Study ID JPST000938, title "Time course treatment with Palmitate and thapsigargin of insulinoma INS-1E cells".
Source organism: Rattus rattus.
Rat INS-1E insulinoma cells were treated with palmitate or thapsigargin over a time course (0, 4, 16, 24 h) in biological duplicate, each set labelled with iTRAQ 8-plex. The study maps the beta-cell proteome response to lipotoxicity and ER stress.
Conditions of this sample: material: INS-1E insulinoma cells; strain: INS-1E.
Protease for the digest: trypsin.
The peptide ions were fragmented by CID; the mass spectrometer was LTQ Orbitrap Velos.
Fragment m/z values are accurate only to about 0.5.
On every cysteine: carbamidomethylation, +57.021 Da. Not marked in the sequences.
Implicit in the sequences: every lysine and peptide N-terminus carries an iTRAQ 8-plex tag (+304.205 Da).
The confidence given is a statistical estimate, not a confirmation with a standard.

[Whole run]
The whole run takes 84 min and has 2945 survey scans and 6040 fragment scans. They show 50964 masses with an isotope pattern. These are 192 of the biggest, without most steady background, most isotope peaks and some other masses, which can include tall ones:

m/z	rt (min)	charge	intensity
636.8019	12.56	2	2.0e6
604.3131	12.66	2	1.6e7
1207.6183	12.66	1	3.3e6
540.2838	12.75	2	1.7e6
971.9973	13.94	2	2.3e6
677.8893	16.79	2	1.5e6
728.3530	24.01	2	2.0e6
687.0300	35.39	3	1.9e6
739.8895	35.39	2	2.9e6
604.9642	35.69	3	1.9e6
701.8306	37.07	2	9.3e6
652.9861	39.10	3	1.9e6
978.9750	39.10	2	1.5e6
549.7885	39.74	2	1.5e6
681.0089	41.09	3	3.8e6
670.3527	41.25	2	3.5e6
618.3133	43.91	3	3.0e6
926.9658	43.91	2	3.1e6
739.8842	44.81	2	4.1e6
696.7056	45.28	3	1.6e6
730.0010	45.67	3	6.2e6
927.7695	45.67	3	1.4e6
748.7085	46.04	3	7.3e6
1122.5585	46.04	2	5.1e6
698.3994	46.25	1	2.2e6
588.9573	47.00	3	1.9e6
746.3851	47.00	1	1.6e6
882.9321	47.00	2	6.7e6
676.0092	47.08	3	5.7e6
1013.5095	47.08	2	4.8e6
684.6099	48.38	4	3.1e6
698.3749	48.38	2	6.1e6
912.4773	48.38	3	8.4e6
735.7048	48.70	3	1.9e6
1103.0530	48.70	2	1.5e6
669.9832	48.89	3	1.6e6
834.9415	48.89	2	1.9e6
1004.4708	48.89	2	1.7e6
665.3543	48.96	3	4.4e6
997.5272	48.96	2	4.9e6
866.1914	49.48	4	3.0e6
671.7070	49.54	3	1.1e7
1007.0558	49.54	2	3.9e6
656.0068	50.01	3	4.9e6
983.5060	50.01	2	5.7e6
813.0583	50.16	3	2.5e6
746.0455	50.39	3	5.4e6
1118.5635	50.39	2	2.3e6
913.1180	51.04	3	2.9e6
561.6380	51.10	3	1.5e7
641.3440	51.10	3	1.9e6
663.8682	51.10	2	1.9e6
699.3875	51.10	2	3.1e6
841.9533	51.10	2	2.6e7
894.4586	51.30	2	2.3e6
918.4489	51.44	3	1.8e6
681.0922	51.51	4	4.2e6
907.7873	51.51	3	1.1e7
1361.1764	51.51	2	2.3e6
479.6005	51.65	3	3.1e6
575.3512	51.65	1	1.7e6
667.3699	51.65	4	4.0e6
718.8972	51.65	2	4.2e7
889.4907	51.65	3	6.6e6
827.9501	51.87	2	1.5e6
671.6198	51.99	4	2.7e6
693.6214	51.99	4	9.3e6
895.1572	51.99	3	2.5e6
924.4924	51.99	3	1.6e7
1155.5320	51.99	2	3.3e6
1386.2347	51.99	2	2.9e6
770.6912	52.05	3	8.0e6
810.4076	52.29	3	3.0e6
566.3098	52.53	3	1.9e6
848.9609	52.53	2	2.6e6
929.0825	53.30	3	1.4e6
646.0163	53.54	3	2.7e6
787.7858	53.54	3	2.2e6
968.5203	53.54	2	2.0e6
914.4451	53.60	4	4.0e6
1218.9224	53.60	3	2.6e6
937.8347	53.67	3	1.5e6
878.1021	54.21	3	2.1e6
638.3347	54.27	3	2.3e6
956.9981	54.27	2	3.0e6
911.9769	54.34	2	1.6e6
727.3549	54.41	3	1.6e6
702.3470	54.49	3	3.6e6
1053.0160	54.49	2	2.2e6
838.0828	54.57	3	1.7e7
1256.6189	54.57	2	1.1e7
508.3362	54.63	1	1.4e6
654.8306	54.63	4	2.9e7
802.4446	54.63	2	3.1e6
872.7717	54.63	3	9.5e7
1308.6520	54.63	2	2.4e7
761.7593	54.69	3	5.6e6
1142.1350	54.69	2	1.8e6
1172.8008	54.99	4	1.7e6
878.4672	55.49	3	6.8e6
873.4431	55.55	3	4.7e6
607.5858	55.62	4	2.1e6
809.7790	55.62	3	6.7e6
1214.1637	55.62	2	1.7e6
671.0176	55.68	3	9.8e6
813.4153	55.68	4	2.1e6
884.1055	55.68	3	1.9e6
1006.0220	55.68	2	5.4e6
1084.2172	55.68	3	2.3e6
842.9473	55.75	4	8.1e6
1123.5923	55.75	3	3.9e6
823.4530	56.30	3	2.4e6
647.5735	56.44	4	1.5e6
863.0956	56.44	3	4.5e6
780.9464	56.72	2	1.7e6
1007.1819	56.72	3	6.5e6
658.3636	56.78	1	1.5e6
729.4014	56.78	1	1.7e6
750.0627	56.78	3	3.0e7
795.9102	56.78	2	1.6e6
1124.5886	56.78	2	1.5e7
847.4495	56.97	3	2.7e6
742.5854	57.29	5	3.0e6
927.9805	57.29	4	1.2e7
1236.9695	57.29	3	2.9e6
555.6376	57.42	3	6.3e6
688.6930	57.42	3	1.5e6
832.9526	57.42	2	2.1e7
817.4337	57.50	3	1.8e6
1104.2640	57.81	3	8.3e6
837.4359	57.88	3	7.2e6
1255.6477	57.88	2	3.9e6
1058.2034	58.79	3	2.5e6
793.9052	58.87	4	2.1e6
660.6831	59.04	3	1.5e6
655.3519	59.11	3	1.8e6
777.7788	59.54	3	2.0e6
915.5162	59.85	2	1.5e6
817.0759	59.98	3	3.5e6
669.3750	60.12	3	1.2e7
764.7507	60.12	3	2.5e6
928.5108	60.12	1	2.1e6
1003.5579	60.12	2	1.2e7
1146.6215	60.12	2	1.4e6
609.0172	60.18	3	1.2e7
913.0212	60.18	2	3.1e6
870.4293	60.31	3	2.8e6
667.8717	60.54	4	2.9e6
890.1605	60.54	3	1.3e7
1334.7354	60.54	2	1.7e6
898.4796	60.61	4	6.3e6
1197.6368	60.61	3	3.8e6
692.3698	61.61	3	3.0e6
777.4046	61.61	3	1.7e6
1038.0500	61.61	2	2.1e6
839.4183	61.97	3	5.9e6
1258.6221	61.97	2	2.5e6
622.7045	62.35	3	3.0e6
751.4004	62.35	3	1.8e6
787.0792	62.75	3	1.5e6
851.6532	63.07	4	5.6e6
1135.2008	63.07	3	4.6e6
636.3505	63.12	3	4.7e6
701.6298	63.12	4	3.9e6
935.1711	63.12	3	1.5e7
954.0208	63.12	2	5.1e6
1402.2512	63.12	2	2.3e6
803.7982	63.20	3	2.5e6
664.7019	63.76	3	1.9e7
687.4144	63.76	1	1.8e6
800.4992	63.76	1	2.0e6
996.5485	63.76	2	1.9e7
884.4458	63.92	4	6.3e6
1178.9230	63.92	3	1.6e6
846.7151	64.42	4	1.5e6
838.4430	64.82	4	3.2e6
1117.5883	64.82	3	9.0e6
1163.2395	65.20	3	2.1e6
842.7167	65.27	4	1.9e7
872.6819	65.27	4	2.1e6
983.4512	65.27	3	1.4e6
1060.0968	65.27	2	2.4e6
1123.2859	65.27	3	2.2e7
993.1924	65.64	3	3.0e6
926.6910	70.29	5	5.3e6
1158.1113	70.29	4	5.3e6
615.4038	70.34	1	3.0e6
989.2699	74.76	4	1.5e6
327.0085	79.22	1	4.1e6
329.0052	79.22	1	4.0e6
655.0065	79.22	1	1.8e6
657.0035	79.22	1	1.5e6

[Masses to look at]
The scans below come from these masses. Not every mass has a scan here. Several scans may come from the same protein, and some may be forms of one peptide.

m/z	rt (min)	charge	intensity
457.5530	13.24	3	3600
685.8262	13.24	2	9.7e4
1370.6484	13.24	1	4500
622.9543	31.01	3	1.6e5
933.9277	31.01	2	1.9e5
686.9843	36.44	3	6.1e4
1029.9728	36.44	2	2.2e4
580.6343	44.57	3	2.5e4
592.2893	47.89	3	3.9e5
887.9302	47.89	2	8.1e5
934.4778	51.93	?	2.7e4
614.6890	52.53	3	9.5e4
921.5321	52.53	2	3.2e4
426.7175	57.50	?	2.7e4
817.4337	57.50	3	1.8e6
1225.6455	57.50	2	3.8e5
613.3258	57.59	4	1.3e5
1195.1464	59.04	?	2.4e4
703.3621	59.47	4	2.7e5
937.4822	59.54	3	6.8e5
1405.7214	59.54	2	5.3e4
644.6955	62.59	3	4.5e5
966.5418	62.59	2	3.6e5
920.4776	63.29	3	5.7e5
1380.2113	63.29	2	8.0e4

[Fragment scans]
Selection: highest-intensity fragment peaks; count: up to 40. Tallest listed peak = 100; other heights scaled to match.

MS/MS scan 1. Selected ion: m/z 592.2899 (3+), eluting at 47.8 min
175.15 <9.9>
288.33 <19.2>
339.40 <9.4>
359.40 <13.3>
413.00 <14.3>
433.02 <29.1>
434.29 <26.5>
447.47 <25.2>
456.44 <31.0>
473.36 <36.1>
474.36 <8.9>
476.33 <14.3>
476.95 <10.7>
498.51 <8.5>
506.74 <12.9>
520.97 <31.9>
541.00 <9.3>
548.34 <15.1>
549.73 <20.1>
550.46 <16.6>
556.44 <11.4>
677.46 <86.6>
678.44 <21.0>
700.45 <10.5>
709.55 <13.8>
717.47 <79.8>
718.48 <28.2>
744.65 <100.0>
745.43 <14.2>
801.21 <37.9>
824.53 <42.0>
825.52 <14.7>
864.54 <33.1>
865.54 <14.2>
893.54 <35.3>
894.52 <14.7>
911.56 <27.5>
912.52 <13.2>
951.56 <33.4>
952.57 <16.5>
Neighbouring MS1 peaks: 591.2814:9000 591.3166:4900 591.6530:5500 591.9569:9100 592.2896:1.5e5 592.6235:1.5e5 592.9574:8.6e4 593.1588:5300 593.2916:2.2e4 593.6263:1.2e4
Best match: ENEFSFEDNAIR - 99%
Source protein: Chromodomain-helicase-DNA-binding protein 4 (Chd4, E9PU01, Rattus norvegicus)
Explained peaks:
  744.65 b10 2+
  677.46 b3
  717.47 y6
  824.53 b4
  801.21 b11 2+
  473.36 y4
  893.54 b5-H2O
  951.56 y8
  864.54 y7
  520.97 b6-H2O 2+
  456.44 b5 2+ or y4-NH3
  433.02 y7 2+
  718.48 y6 isotope
  911.56 b5
  434.29 b1
  678.44 b3 isotope
  549.73 y9 2+
  288.33 y2
  952.57 y8 isotope
  548.34 b2
  825.52 b4 isotope
  476.33 y8 2+
  413.00 b4 2+
  865.54 y7 isotope
  359.40 y3 or y6 2+
  912.52 b5 isotope
  175.15 y1
  339.40 b3 2+
  541.00 y9-H2O 2+
  474.36 y4 isotope

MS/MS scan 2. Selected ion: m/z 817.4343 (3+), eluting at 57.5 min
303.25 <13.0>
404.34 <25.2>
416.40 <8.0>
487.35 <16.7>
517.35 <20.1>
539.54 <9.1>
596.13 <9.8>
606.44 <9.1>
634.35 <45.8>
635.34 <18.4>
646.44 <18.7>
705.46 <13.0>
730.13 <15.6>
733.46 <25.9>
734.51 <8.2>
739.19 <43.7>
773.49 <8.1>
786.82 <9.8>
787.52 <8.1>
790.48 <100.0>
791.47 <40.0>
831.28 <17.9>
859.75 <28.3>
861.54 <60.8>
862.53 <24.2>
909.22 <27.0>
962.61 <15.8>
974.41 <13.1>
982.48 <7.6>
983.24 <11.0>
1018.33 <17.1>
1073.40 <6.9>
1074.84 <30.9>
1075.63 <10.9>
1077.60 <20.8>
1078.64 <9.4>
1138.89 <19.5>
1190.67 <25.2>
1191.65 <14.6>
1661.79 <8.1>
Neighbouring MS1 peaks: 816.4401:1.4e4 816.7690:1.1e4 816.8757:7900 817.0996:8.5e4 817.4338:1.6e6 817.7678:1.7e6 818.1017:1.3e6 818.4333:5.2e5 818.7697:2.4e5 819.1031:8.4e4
Best match: VIESTQDLGNDLAGVM[Oxidation]ALQR - 99%
Source protein: Spectrin beta chain (Sptbn1, A6JQC5, Rattus norvegicus)
Explained peaks:
  790.48 y7
  861.54 y8
  634.35 y5
  739.19 b11 2+
  791.47 y7 isotope
  1074.84 b18 2+
  859.75 y16 2+ or b14 2+
  909.22 b15 2+
  733.46 y6 or b4
  404.34 b1
  1190.67 b8
  862.53 y8 isotope
  1077.60 b7
  517.35 b2
  1138.89 b19 2+
  646.44 b3
  635.34 y5 isotope
  831.28 b13 2+
  1018.33 b17 2+
  487.35 y4
  962.61 b6
  730.13 b11-H2O 2+
  1191.65 b8 isotope
  705.46 a4
  303.25 y2
  1078.64 b7 isotope
  539.54 b7 2+
  773.49 y7-NH3
  416.40 y3
  982.48 b16 2+

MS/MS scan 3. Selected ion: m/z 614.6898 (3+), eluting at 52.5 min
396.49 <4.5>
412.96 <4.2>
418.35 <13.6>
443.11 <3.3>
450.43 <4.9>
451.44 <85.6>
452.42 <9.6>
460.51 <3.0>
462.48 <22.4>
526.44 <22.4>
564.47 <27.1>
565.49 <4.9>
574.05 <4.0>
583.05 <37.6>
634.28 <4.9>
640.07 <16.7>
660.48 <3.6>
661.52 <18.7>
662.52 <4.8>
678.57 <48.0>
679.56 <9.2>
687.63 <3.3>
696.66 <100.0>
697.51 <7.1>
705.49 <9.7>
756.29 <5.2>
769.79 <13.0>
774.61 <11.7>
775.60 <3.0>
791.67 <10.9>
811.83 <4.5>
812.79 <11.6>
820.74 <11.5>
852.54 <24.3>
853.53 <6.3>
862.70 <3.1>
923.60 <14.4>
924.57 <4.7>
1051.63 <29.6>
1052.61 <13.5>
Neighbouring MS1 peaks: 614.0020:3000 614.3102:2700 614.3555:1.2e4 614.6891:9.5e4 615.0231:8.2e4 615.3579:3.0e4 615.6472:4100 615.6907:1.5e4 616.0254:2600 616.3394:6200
Best match: LN[Deamidated]GDFAQLNLK - 95%
Source protein: Cadherin-2 (Cdh2, Q9Z1Y3, Rattus norvegicus)
Explained peaks:
  696.66 b10 2+
  451.44 y1
  678.57 y3
  583.05 b8 2+
  1051.63 b7
  564.47 y2
  852.54 b5
  462.48 b6 2+
  526.44 b7 2+
  661.52 y3-NH3
  640.07 b9 2+
  923.60 b6
  418.35 b1
  1052.61 b7 isotope
  774.61 y4-NH3
  791.67 y4
  705.49 b4
  452.42 y1 isotope
  679.56 y3 isotope
  853.53 b5 isotope
  565.49 y2 isotope
  662.52 y3-NH3 isotope
  924.57 b6 isotope
  396.49 y4 2+
  574.05 b8-H2O 2+
  660.48 y3-H2O
  775.60 y4-NH3 isotope
  460.51 y5 2+

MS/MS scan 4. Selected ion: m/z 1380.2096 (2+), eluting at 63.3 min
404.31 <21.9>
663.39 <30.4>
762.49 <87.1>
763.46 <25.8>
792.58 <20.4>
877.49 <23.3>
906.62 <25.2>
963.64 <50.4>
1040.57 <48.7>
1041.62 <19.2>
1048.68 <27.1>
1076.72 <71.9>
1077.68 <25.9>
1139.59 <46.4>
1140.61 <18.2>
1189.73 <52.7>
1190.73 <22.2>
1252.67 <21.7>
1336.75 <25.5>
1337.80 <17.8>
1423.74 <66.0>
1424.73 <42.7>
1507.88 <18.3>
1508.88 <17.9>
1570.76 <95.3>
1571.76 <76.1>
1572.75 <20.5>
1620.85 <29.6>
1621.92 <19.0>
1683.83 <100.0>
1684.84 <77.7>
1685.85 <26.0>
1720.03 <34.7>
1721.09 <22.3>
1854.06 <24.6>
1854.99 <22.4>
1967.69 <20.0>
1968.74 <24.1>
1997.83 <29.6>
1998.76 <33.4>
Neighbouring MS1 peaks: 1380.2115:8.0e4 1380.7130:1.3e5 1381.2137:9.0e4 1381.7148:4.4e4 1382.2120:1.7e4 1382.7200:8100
Best match: VASTENGIIFGNIVYDVSGAASDR - 99%
Source protein: Coatomer subunit beta (Copb1, P23514, Rattus norvegicus)
Explained peaks:
  1683.83 y16
  1570.76 y15
  762.49 y8
  1684.84 y16 isotope
  1571.76 y15 isotope
  1076.72 b8
  1423.74 y14
  1189.73 b9
  963.64 b7
  1040.57 y10
  1139.59 y11
  1424.73 y14 isotope
  1720.03 b14
  663.39 y7 or b4
  1620.85 b13
  1048.68 a8
  1077.68 b8 isotope
  763.46 y8 isotope
  1336.75 b10
  906.62 b6
  1854.06 y18
  877.49 y9
  1854.99 y18 isotope
  1721.09 b14 isotope
  1190.73 b9 isotope
  404.31 b1
  1252.67 y12
  792.58 b5
  1041.62 y10 isotope
  1621.92 b13 isotope
  1507.88 b12
  1140.61 y11 isotope
  1508.88 b12 isotope
  1337.80 b10 isotope

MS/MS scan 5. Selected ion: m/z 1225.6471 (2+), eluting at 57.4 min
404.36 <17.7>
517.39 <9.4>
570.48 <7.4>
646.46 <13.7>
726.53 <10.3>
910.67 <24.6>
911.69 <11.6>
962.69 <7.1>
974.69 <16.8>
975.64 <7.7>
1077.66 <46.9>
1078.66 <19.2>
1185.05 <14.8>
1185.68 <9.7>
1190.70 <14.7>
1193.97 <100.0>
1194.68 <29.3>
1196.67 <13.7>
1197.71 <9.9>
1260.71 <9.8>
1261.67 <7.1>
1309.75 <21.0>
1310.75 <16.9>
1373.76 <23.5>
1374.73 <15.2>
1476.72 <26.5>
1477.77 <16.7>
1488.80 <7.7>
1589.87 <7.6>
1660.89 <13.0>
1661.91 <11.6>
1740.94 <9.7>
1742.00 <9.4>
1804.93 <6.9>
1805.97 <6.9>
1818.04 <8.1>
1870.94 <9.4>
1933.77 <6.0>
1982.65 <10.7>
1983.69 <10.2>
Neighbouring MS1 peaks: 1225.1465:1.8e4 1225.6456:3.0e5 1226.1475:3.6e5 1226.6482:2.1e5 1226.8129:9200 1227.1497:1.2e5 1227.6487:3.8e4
The same neutral mass as scan 2, in a different charge state and at about the same time. Recurring here: scan 2's b1, b2, b3, b6, b7 and b8.
Best match: VIESTQDLGNDLAGVM[Oxidation]ALQR - 90%
Source protein: Spectrin beta chain (Sptbn1, A6JQC5, Rattus norvegicus)
Explained peaks:
  1077.66 b7
  1476.72 b11
  1373.76 y13
  1078.66 b7 isotope
  404.36 b1
  974.69 y9
  1477.77 b11 isotope
  1374.73 y13 isotope
  1190.70 b8
  646.46 b3
  1660.89 b13
  1661.91 b13 isotope
  1260.71 y12
  1185.68 y11-H2O
  517.39 b2
  975.64 y9 isotope
  1488.80 y14
  1589.87 b12
  1261.67 y12 isotope
  962.69 b6
  1805.97 y17 isotope
  1804.93 y17

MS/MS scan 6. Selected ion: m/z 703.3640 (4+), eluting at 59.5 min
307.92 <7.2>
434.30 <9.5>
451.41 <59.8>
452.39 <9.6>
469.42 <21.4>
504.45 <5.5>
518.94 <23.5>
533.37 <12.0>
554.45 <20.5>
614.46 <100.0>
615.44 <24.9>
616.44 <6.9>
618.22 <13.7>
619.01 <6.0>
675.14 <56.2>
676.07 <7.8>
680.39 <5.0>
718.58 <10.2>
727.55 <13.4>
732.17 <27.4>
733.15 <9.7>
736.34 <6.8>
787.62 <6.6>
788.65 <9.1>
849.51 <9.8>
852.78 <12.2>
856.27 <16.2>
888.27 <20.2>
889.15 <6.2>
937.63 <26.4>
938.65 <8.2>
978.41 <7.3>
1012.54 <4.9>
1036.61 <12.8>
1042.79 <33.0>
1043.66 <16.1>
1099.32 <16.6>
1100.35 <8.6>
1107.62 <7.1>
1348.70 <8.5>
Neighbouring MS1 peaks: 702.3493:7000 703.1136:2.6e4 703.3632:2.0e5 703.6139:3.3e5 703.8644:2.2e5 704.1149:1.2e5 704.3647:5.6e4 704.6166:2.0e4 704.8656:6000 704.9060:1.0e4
Best match: EVM[Oxidation]QEVAQLSQFDEELYK - 99%
Source protein: Serine--tRNA ligase, cytoplasmic (Sars1, Q6P799, Rattus norvegicus)
Explained peaks:
  614.46 y2
  451.41 y1
  675.14 b9 2+
  1042.79 b15 2+
  732.17 y9 2+
  937.63 b5 or y13 2+
  615.44 y2 isotope
  518.94 b6 2+
  469.42 b5 2+
  554.45 b7 2+
  888.27 y12 2+
  1099.32 b16 2+
  856.27 b12 2+
  727.55 y3
  1036.61 b6
  852.78 y11 2+
  533.37 b2
  718.58 b10 2+
  452.39 y1 isotope
  434.30 b1
  788.65 y10 2+
  1348.70 b9
  307.92 y2 2+
  1107.62 b7
  680.39 b3

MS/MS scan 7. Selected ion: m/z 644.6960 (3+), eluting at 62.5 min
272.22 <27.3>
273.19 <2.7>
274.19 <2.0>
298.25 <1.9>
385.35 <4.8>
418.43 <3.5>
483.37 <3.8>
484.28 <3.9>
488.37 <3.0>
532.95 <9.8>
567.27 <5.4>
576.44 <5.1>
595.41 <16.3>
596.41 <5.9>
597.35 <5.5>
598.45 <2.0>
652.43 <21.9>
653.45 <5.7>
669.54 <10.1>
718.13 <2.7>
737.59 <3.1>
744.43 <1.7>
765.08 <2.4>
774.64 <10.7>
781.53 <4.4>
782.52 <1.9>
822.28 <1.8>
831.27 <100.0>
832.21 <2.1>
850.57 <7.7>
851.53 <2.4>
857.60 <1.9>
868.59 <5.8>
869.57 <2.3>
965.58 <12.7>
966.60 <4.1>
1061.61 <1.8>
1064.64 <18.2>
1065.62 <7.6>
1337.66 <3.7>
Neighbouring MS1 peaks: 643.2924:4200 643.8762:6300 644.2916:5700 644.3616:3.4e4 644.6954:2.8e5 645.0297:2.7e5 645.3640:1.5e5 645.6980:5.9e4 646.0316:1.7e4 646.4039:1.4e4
Best match: IGDFIDVSEGPLIPR - 99%
Source protein: Mitochondrial ribosomal protein L39 (Mrpl39, A0A8I6A9P7, Rattus norvegicus)
Explained peaks:
  831.27 b13 2+
  272.22 y2
  652.43 y6
  1064.64 b7
  595.41 y5
  965.58 b6
  774.64 b12 2+
  669.54 b10 2+
  532.95 b7 2+ or y10-H2O 2+
  850.57 b5
  596.41 y5 isotope
  868.59 y8
  653.45 y6 isotope
  576.44 b8 2+
  385.35 y3
  781.53 y7
  966.60 b6 isotope
  484.28 y9 2+
  483.37 b6 2+
  1337.66 b10
  418.43 b1
  737.59 b4
  718.13 b11 2+
  869.57 y8 isotope
  782.52 y7 isotope

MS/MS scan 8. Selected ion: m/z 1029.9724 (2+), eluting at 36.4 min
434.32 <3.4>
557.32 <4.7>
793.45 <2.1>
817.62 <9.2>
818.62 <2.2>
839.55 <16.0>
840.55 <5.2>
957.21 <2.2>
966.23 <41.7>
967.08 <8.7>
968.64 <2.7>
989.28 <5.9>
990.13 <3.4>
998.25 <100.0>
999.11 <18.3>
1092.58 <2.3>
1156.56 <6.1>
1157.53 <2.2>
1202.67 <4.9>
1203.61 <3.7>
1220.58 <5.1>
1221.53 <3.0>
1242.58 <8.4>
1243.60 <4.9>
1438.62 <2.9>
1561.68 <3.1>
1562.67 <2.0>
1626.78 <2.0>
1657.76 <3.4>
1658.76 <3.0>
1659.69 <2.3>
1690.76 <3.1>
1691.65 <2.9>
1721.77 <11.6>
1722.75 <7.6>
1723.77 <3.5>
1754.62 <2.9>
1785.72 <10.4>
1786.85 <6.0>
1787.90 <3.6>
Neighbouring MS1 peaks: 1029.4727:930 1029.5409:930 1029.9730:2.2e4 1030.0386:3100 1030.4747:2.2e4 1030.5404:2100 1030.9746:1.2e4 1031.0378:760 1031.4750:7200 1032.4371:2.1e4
Best match: EM[Oxidation]M[Oxidation]ESFEGPQPADVR - 90%
Source protein: RNA-binding protein 5 (Rbm5, B2GV05, Rattus norvegicus)
Explained peaks:
  839.55 y8
  1785.72 b13
  1786.85 b13 isotope
  840.55 y8 isotope
  1220.58 b7
  1202.67 y11
  557.32 y5
  1203.61 y11 isotope
  434.32 b1
  1221.53 b7 isotope
  968.64 y9

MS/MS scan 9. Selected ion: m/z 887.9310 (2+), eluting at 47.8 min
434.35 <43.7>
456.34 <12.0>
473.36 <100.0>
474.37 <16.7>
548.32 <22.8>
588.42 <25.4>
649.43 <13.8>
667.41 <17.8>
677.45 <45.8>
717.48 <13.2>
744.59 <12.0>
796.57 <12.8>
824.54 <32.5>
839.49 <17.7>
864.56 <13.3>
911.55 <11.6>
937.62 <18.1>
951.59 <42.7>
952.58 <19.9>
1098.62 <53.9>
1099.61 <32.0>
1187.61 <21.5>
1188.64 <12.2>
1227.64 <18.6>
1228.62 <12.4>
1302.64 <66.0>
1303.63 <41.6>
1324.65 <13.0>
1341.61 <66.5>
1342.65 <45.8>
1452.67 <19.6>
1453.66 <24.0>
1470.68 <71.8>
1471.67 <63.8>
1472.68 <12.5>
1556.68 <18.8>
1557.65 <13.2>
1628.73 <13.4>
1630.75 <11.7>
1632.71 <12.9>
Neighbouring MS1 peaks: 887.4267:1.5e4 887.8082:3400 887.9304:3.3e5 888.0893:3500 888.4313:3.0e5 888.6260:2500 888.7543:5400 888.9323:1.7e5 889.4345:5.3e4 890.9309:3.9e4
The same neutral mass as scan 1, in a different charge state and at about the same time. Shared peaks include scan 1's b2, b3, b4, b5, y4, y6, y7 and y8.
Best match: ENEFSFEDNAIR - 99%
Source protein: Chromodomain-helicase-DNA-binding protein 4 (Chd4, E9PU01, Rattus norvegicus)
Explained peaks:
  473.36 y4
  1470.68 b10-NH3
  1341.61 y11
  1302.64 b8
  1471.67 b10-NH3 isotope
  1098.62 y9
  1342.65 y11 isotope
  677.45 b3
  434.35 b1
  951.59 y8
  1303.63 b8 isotope
  824.54 b4
  1099.61 y9 isotope
  588.42 y5
  548.32 b2
  1187.61 b7
  952.58 y8 isotope
  1227.64 y10
  474.37 y4 isotope
  649.43 a3
  864.56 y7
  717.48 y6
  1324.65 y11-NH3
  796.57 a4
  1228.62 y10 isotope
  1188.64 b7 isotope
  456.34 y4-NH3
  911.55 b5

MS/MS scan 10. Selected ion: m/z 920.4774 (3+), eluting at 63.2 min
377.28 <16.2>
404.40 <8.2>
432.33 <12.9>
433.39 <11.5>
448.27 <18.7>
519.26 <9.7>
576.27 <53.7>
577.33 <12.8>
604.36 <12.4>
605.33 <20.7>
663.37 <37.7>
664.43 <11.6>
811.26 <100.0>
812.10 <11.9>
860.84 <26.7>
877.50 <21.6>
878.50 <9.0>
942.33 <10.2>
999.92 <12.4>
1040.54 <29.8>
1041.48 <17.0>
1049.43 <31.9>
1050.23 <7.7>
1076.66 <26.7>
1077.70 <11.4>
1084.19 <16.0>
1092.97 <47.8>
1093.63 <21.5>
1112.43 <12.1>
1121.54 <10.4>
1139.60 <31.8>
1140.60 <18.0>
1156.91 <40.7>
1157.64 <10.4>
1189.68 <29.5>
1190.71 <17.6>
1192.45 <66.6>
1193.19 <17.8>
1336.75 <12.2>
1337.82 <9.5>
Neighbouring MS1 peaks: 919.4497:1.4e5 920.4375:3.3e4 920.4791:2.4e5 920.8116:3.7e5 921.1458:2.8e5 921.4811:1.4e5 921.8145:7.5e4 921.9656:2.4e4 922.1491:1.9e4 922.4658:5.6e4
The same neutral mass as scan 4, at another charge and at about the same time. The peaks in common include scan 4's b1, b8, b9, b10, y9, y10 and y11.
Best match: VASTENGIIFGNIVYDVSGAASDR - 99%
Source protein: Coatomer subunit beta (Copb1, P23514, Rattus norvegicus)
Explained peaks:
  811.26 b13 2+
  1192.45 b21 2+
  576.27 y6
  1092.97 b18 2+
  1156.91 b20 2+
  663.37 y7
  1049.43 b17 2+ or y20 2+
  1139.60 y11
  1040.54 y10
  1189.68 b9
  1076.66 b8
  860.84 b14 2+
  877.50 y9
  448.27 y4
  1140.60 y11 isotope
  1190.71 b9 isotope
  1041.48 y10 isotope
  377.28 y3
  577.33 y6 isotope
  999.92 b16 2+
  1336.75 b10
  1112.43 b19-H2O 2+
  664.43 y7 isotope
  1077.70 b8 isotope
  1121.54 y11-H2O or b19 2+
  942.33 b15 2+
  519.26 y5
  1337.82 b10 isotope
  878.50 y9 isotope
  404.40 b1

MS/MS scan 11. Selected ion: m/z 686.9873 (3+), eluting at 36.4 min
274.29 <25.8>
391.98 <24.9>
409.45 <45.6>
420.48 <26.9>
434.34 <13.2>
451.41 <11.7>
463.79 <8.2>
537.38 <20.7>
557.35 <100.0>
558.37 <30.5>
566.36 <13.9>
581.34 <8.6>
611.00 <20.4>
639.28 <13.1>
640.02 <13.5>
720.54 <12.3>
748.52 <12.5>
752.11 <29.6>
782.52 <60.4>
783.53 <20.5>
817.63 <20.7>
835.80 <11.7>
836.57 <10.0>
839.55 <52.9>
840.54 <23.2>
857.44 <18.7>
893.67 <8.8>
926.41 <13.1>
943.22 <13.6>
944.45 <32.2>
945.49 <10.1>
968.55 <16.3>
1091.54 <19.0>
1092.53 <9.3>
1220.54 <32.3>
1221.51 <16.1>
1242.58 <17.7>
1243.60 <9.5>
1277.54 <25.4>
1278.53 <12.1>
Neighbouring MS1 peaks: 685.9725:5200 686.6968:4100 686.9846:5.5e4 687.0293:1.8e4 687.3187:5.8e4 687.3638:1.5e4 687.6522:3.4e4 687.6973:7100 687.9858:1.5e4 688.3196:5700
Same neutral mass as scan 8, at another charge and at about the same time. The peaks in common include that scan's b1, b7, y5, y8 and y9.
Best match: EM[Oxidation]M[Oxidation]ESFEGPQPADVR - 99%
Source protein: RNA-binding protein 5 (Rbm5, B2GV05, Rattus norvegicus)
Explained peaks:
  557.35 y5
  782.52 y7
  839.55 y8
  1220.54 b7
  944.45 b5
  752.11 b10 2+
  420.48 y8 2+
  274.29 y2
  1277.54 b8
  391.98 y7 2+
  840.54 y8 isotope
  783.53 y7 isotope
  611.00 b7 2+
  1091.54 b6
  857.44 b4
  968.55 y9
  1221.51 b7 isotope
  943.22 b14 2+
  434.34 b1
  639.28 b8 2+
  926.41 b5-H2O
  1278.53 b8 isotope
  835.80 b12 2+
  945.49 b5 isotope
  1092.53 b6 isotope
  893.67 b13 2+
  581.34 b2

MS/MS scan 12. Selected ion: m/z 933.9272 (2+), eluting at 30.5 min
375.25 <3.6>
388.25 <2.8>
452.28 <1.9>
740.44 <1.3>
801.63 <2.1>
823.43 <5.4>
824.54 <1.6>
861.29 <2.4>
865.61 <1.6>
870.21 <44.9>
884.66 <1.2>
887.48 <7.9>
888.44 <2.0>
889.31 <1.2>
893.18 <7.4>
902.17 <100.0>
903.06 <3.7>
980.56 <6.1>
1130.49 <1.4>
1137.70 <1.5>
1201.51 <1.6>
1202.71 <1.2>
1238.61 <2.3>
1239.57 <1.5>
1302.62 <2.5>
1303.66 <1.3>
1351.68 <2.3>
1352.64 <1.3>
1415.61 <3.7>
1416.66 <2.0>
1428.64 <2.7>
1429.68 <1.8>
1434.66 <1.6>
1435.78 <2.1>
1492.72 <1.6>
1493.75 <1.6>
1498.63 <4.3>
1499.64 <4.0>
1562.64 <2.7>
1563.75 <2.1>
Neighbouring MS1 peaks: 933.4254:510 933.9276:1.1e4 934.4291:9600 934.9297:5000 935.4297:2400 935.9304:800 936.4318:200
Best match: M[Oxidation]LTAQDM[Oxidation]SYDEAR - 99%
Source protein: Spectrin beta chain (Sptbn1, A6JQC5, Rattus norvegicus)
Explained peaks:
  887.48 y7
  980.56 b6
  1415.61 y12
  375.25 y3
  1302.62 y11
  888.44 y7 isotope
  1416.66 y12 isotope
  452.28 b1
  1492.72 b10
  1493.75 b10 isotope
  1303.66 y11 isotope

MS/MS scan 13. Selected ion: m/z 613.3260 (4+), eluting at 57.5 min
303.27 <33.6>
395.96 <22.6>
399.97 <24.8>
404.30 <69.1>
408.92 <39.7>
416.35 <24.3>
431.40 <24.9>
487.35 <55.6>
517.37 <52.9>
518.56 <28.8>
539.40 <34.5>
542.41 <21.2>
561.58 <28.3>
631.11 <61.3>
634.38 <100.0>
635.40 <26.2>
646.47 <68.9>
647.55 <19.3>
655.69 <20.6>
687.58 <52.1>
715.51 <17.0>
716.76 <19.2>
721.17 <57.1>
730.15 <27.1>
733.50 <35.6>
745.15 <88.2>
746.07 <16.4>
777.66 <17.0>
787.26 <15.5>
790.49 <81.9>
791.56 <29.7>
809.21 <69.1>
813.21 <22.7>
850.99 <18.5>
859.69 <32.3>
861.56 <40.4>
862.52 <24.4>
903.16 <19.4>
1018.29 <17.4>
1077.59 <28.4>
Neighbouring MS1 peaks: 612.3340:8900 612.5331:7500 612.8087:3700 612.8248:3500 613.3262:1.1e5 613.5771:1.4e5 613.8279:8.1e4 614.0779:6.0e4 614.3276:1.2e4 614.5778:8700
The same neutral mass as scan 5, at another charge and at about the same time. Recurring here: that scan's b1, b2, b3 and b7.
Best match: VIESTQDLGNDLAGVM[Oxidation]ALQR - 99%
Source protein: Spectrin beta chain (Sptbn1, A6JQC5, Rattus norvegicus)
Explained peaks:
  634.38 y5
  745.15 y14 2+
  790.49 y7
  404.30 b1
  809.21 y15 2+
  646.47 b3
  631.11 y12 2+
  487.35 y4
  517.37 b2
  687.58 y13 2+
  861.56 y8
  733.50 y6 or b4
  303.27 y2
  859.69 b14 2+ or y16 2+
  791.56 y7 isotope
  1077.59 b7
  730.15 b11-H2O 2+
  635.40 y5 isotope
  431.40 y8 2+
  862.52 y8 isotope
  416.35 y3
  395.96 y7 2+
  903.16 y17 2+
  647.55 b3 isotope
  1018.29 b17 2+
  715.51 b4-H2O or y6-H2O

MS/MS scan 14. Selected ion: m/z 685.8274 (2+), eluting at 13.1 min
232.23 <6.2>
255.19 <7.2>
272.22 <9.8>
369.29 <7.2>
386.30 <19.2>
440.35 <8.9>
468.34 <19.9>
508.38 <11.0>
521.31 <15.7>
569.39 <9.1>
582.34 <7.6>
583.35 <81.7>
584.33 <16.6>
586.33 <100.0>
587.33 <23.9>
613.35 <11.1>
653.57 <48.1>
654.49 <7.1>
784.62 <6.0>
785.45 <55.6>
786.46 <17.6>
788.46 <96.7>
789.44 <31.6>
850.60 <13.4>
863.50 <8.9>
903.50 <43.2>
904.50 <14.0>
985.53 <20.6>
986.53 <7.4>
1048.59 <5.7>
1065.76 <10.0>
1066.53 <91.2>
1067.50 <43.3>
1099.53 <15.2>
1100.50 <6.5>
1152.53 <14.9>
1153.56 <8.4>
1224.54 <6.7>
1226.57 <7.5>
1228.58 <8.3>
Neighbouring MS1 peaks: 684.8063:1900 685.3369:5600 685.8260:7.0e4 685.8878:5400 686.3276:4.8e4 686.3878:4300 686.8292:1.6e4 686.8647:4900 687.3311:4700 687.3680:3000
Best match: YDSDAENPR - 99%
Source protein: Class I histocompatibility antigen, Non-RT1.A alpha-1 chain (RT1-Aw2, P15978, Rattus norvegicus)
Explained peaks:
  586.33 y5
  788.46 y7
  583.35 b2
  785.45 b4
  903.50 y8
  789.44 y7 isotope
  587.33 y5 isotope
  985.53 b6
  468.34 b1
  386.30 y3
  786.46 b4 isotope
  584.33 b2 isotope
  1099.53 b7
  904.50 y8 isotope
  272.22 y2
  569.39 y5-NH3
  440.35 a1
  986.53 b6 isotope
  255.19 y2-NH3
  369.29 y3-NH3
  1100.50 b7 isotope

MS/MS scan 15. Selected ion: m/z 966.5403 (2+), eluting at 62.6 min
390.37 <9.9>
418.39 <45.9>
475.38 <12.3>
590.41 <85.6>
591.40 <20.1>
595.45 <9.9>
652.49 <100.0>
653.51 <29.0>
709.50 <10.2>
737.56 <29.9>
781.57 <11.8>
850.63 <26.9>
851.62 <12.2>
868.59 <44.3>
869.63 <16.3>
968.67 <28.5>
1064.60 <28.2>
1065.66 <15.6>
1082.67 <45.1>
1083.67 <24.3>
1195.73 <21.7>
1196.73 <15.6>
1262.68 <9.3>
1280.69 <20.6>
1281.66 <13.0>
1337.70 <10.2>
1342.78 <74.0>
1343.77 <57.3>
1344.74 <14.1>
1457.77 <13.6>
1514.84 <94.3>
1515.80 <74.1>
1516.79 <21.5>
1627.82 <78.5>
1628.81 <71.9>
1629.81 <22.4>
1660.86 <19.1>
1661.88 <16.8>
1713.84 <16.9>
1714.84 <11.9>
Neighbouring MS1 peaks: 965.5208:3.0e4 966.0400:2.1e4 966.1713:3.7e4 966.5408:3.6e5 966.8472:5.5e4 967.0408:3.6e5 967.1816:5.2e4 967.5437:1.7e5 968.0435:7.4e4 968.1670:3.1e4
The same neutral mass as scan 7, at another charge and at about the same time. Shared peaks include scan 7's b1, b4, b5, b10, y5, y6, y7 and y8.
Best match: IGDFIDVSEGPLIPR - 99%
Source protein: Mitochondrial ribosomal protein L39 (Mrpl39, A0A8I6A9P7, Rattus norvegicus)
Explained peaks:
  652.49 y6
  1514.84 y14
  590.41 b3
  1515.80 y14 isotope
  1342.78 y12
  1343.77 y12 isotope
  418.39 b1
  1082.67 y10
  868.59 y8
  737.56 b4
  653.51 y6 isotope
  1064.60 b7 or y10-H2O
  850.63 b5
  1083.67 y10 isotope
  1195.73 y11
  1280.69 b9
  591.40 b3 isotope
  1660.86 b13
  1661.88 b13 isotope
  869.63 y8 isotope
  1196.73 y11 isotope
  1457.77 y13
  1281.66 b9 isotope
  475.38 b2
  851.62 b5 isotope
  781.57 y7
  1337.70 b10
  709.50 a4
  595.45 y5
  390.37 a1
  1262.68 b9-H2O

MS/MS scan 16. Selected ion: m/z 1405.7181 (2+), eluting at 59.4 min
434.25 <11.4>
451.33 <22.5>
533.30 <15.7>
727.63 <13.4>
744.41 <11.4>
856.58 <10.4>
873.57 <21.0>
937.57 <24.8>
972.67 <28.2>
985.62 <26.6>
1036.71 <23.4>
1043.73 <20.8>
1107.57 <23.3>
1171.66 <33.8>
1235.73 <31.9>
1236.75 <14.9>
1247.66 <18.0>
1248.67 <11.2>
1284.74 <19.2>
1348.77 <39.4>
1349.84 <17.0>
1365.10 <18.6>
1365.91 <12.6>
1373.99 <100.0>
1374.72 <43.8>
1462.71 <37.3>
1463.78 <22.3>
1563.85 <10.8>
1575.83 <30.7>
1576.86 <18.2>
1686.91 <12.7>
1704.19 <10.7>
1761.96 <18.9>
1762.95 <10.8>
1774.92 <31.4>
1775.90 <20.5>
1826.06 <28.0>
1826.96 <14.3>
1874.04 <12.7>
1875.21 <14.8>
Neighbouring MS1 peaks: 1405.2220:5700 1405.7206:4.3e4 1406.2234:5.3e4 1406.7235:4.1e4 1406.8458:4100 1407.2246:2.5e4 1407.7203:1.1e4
Same neutral mass as scan 6, in a different charge state and at about the same time. The peaks in common include that scan's b1, b2, b6, b7, b9, y1 and y3.
Best match: EVM[Oxidation]QEVAQLSQFDEELYK - 99%
Source protein: Serine--tRNA ligase, cytoplasmic (Sars1, Q6P799, Rattus norvegicus)
Explained peaks:
  1348.77 b9
  1462.71 y9
  1235.73 b8
  1774.92 y12
  1575.83 y10
  1826.06 b13
  985.62 y5
  937.57 b5 or y13 2+
  1036.71 b6
  1107.57 b7
  451.33 y1
  1463.78 y9 isotope
  1775.90 y12 isotope
  1576.86 y10 isotope
  1247.66 y7
  1349.84 b9 isotope
  533.30 b2
  1236.75 b8 isotope
  1875.21 y13 isotope
  1826.96 b13 isotope
  727.63 y3
  1874.04 y13
  1686.91 y11-NH3
  434.25 b1
  1248.67 y7 isotope
  1563.85 b11
  856.58 y4

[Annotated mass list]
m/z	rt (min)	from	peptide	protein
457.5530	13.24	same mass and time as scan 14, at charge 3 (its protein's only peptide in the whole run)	YDSDAENPR	RT1-Aw2 (rests on one peptide)
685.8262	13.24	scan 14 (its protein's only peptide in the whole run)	YDSDAENPR	RT1-Aw2 (rests on one peptide)
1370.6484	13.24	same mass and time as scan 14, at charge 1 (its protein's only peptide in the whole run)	YDSDAENPR	RT1-Aw2 (rests on one peptide)
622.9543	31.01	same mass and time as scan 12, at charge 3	M[Oxidation]LTAQDM[Oxidation]SYDEAR	Sptbn1
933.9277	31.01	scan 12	M[Oxidation]LTAQDM[Oxidation]SYDEAR	Sptbn1
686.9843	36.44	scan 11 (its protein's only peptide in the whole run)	EM[Oxidation]M[Oxidation]ESFEGPQPADVR	Rbm5 (rests on one peptide)
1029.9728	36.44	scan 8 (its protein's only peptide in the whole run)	EM[Oxidation]M[Oxidation]ESFEGPQPADVR	Rbm5 (rests on one peptide)
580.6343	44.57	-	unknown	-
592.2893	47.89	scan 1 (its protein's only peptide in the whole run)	ENEFSFEDNAIR	Chd4 (rests on one peptide)
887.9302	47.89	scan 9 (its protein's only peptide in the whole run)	ENEFSFEDNAIR	Chd4 (rests on one peptide)
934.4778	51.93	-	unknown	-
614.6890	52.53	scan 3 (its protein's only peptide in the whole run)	LN[Deamidated]GDFAQLNLK	Cdh2 (rests on one peptide)
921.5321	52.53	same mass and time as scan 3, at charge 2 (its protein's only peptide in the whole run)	LN[Deamidated]GDFAQLNLK	Cdh2 (rests on one peptide)
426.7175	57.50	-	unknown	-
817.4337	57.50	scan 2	VIESTQDLGNDLAGVM[Oxidation]ALQR	Sptbn1
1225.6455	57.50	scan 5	VIESTQDLGNDLAGVM[Oxidation]ALQR	Sptbn1
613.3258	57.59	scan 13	VIESTQDLGNDLAGVM[Oxidation]ALQR	Sptbn1
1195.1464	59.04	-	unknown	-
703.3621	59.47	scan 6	EVM[Oxidation]QEVAQLSQFDEELYK	Sars1
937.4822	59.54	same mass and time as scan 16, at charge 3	EVM[Oxidation]QEVAQLSQFDEELYK	Sars1
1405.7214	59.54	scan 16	EVM[Oxidation]QEVAQLSQFDEELYK	Sars1
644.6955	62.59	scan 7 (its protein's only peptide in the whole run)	IGDFIDVSEGPLIPR	Mrpl39 (rests on one peptide)
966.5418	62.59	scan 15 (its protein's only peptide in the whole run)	IGDFIDVSEGPLIPR	Mrpl39 (rests on one peptide)
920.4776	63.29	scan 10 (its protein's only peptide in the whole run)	VASTENGIIFGNIVYDVSGAASDR	Copb1 (rests on one peptide)
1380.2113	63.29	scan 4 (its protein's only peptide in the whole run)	VASTENGIIFGNIVYDVSGAASDR	Copb1 (rests on one peptide)

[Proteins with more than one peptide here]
- Scans 2, 5, 12 and 13: 2 peptides of Spectrin beta chain (Sptbn1, A6JQC5, Rattus norvegicus). These scans cover residues 977-996 and 1295-1307 of its 2363 residues.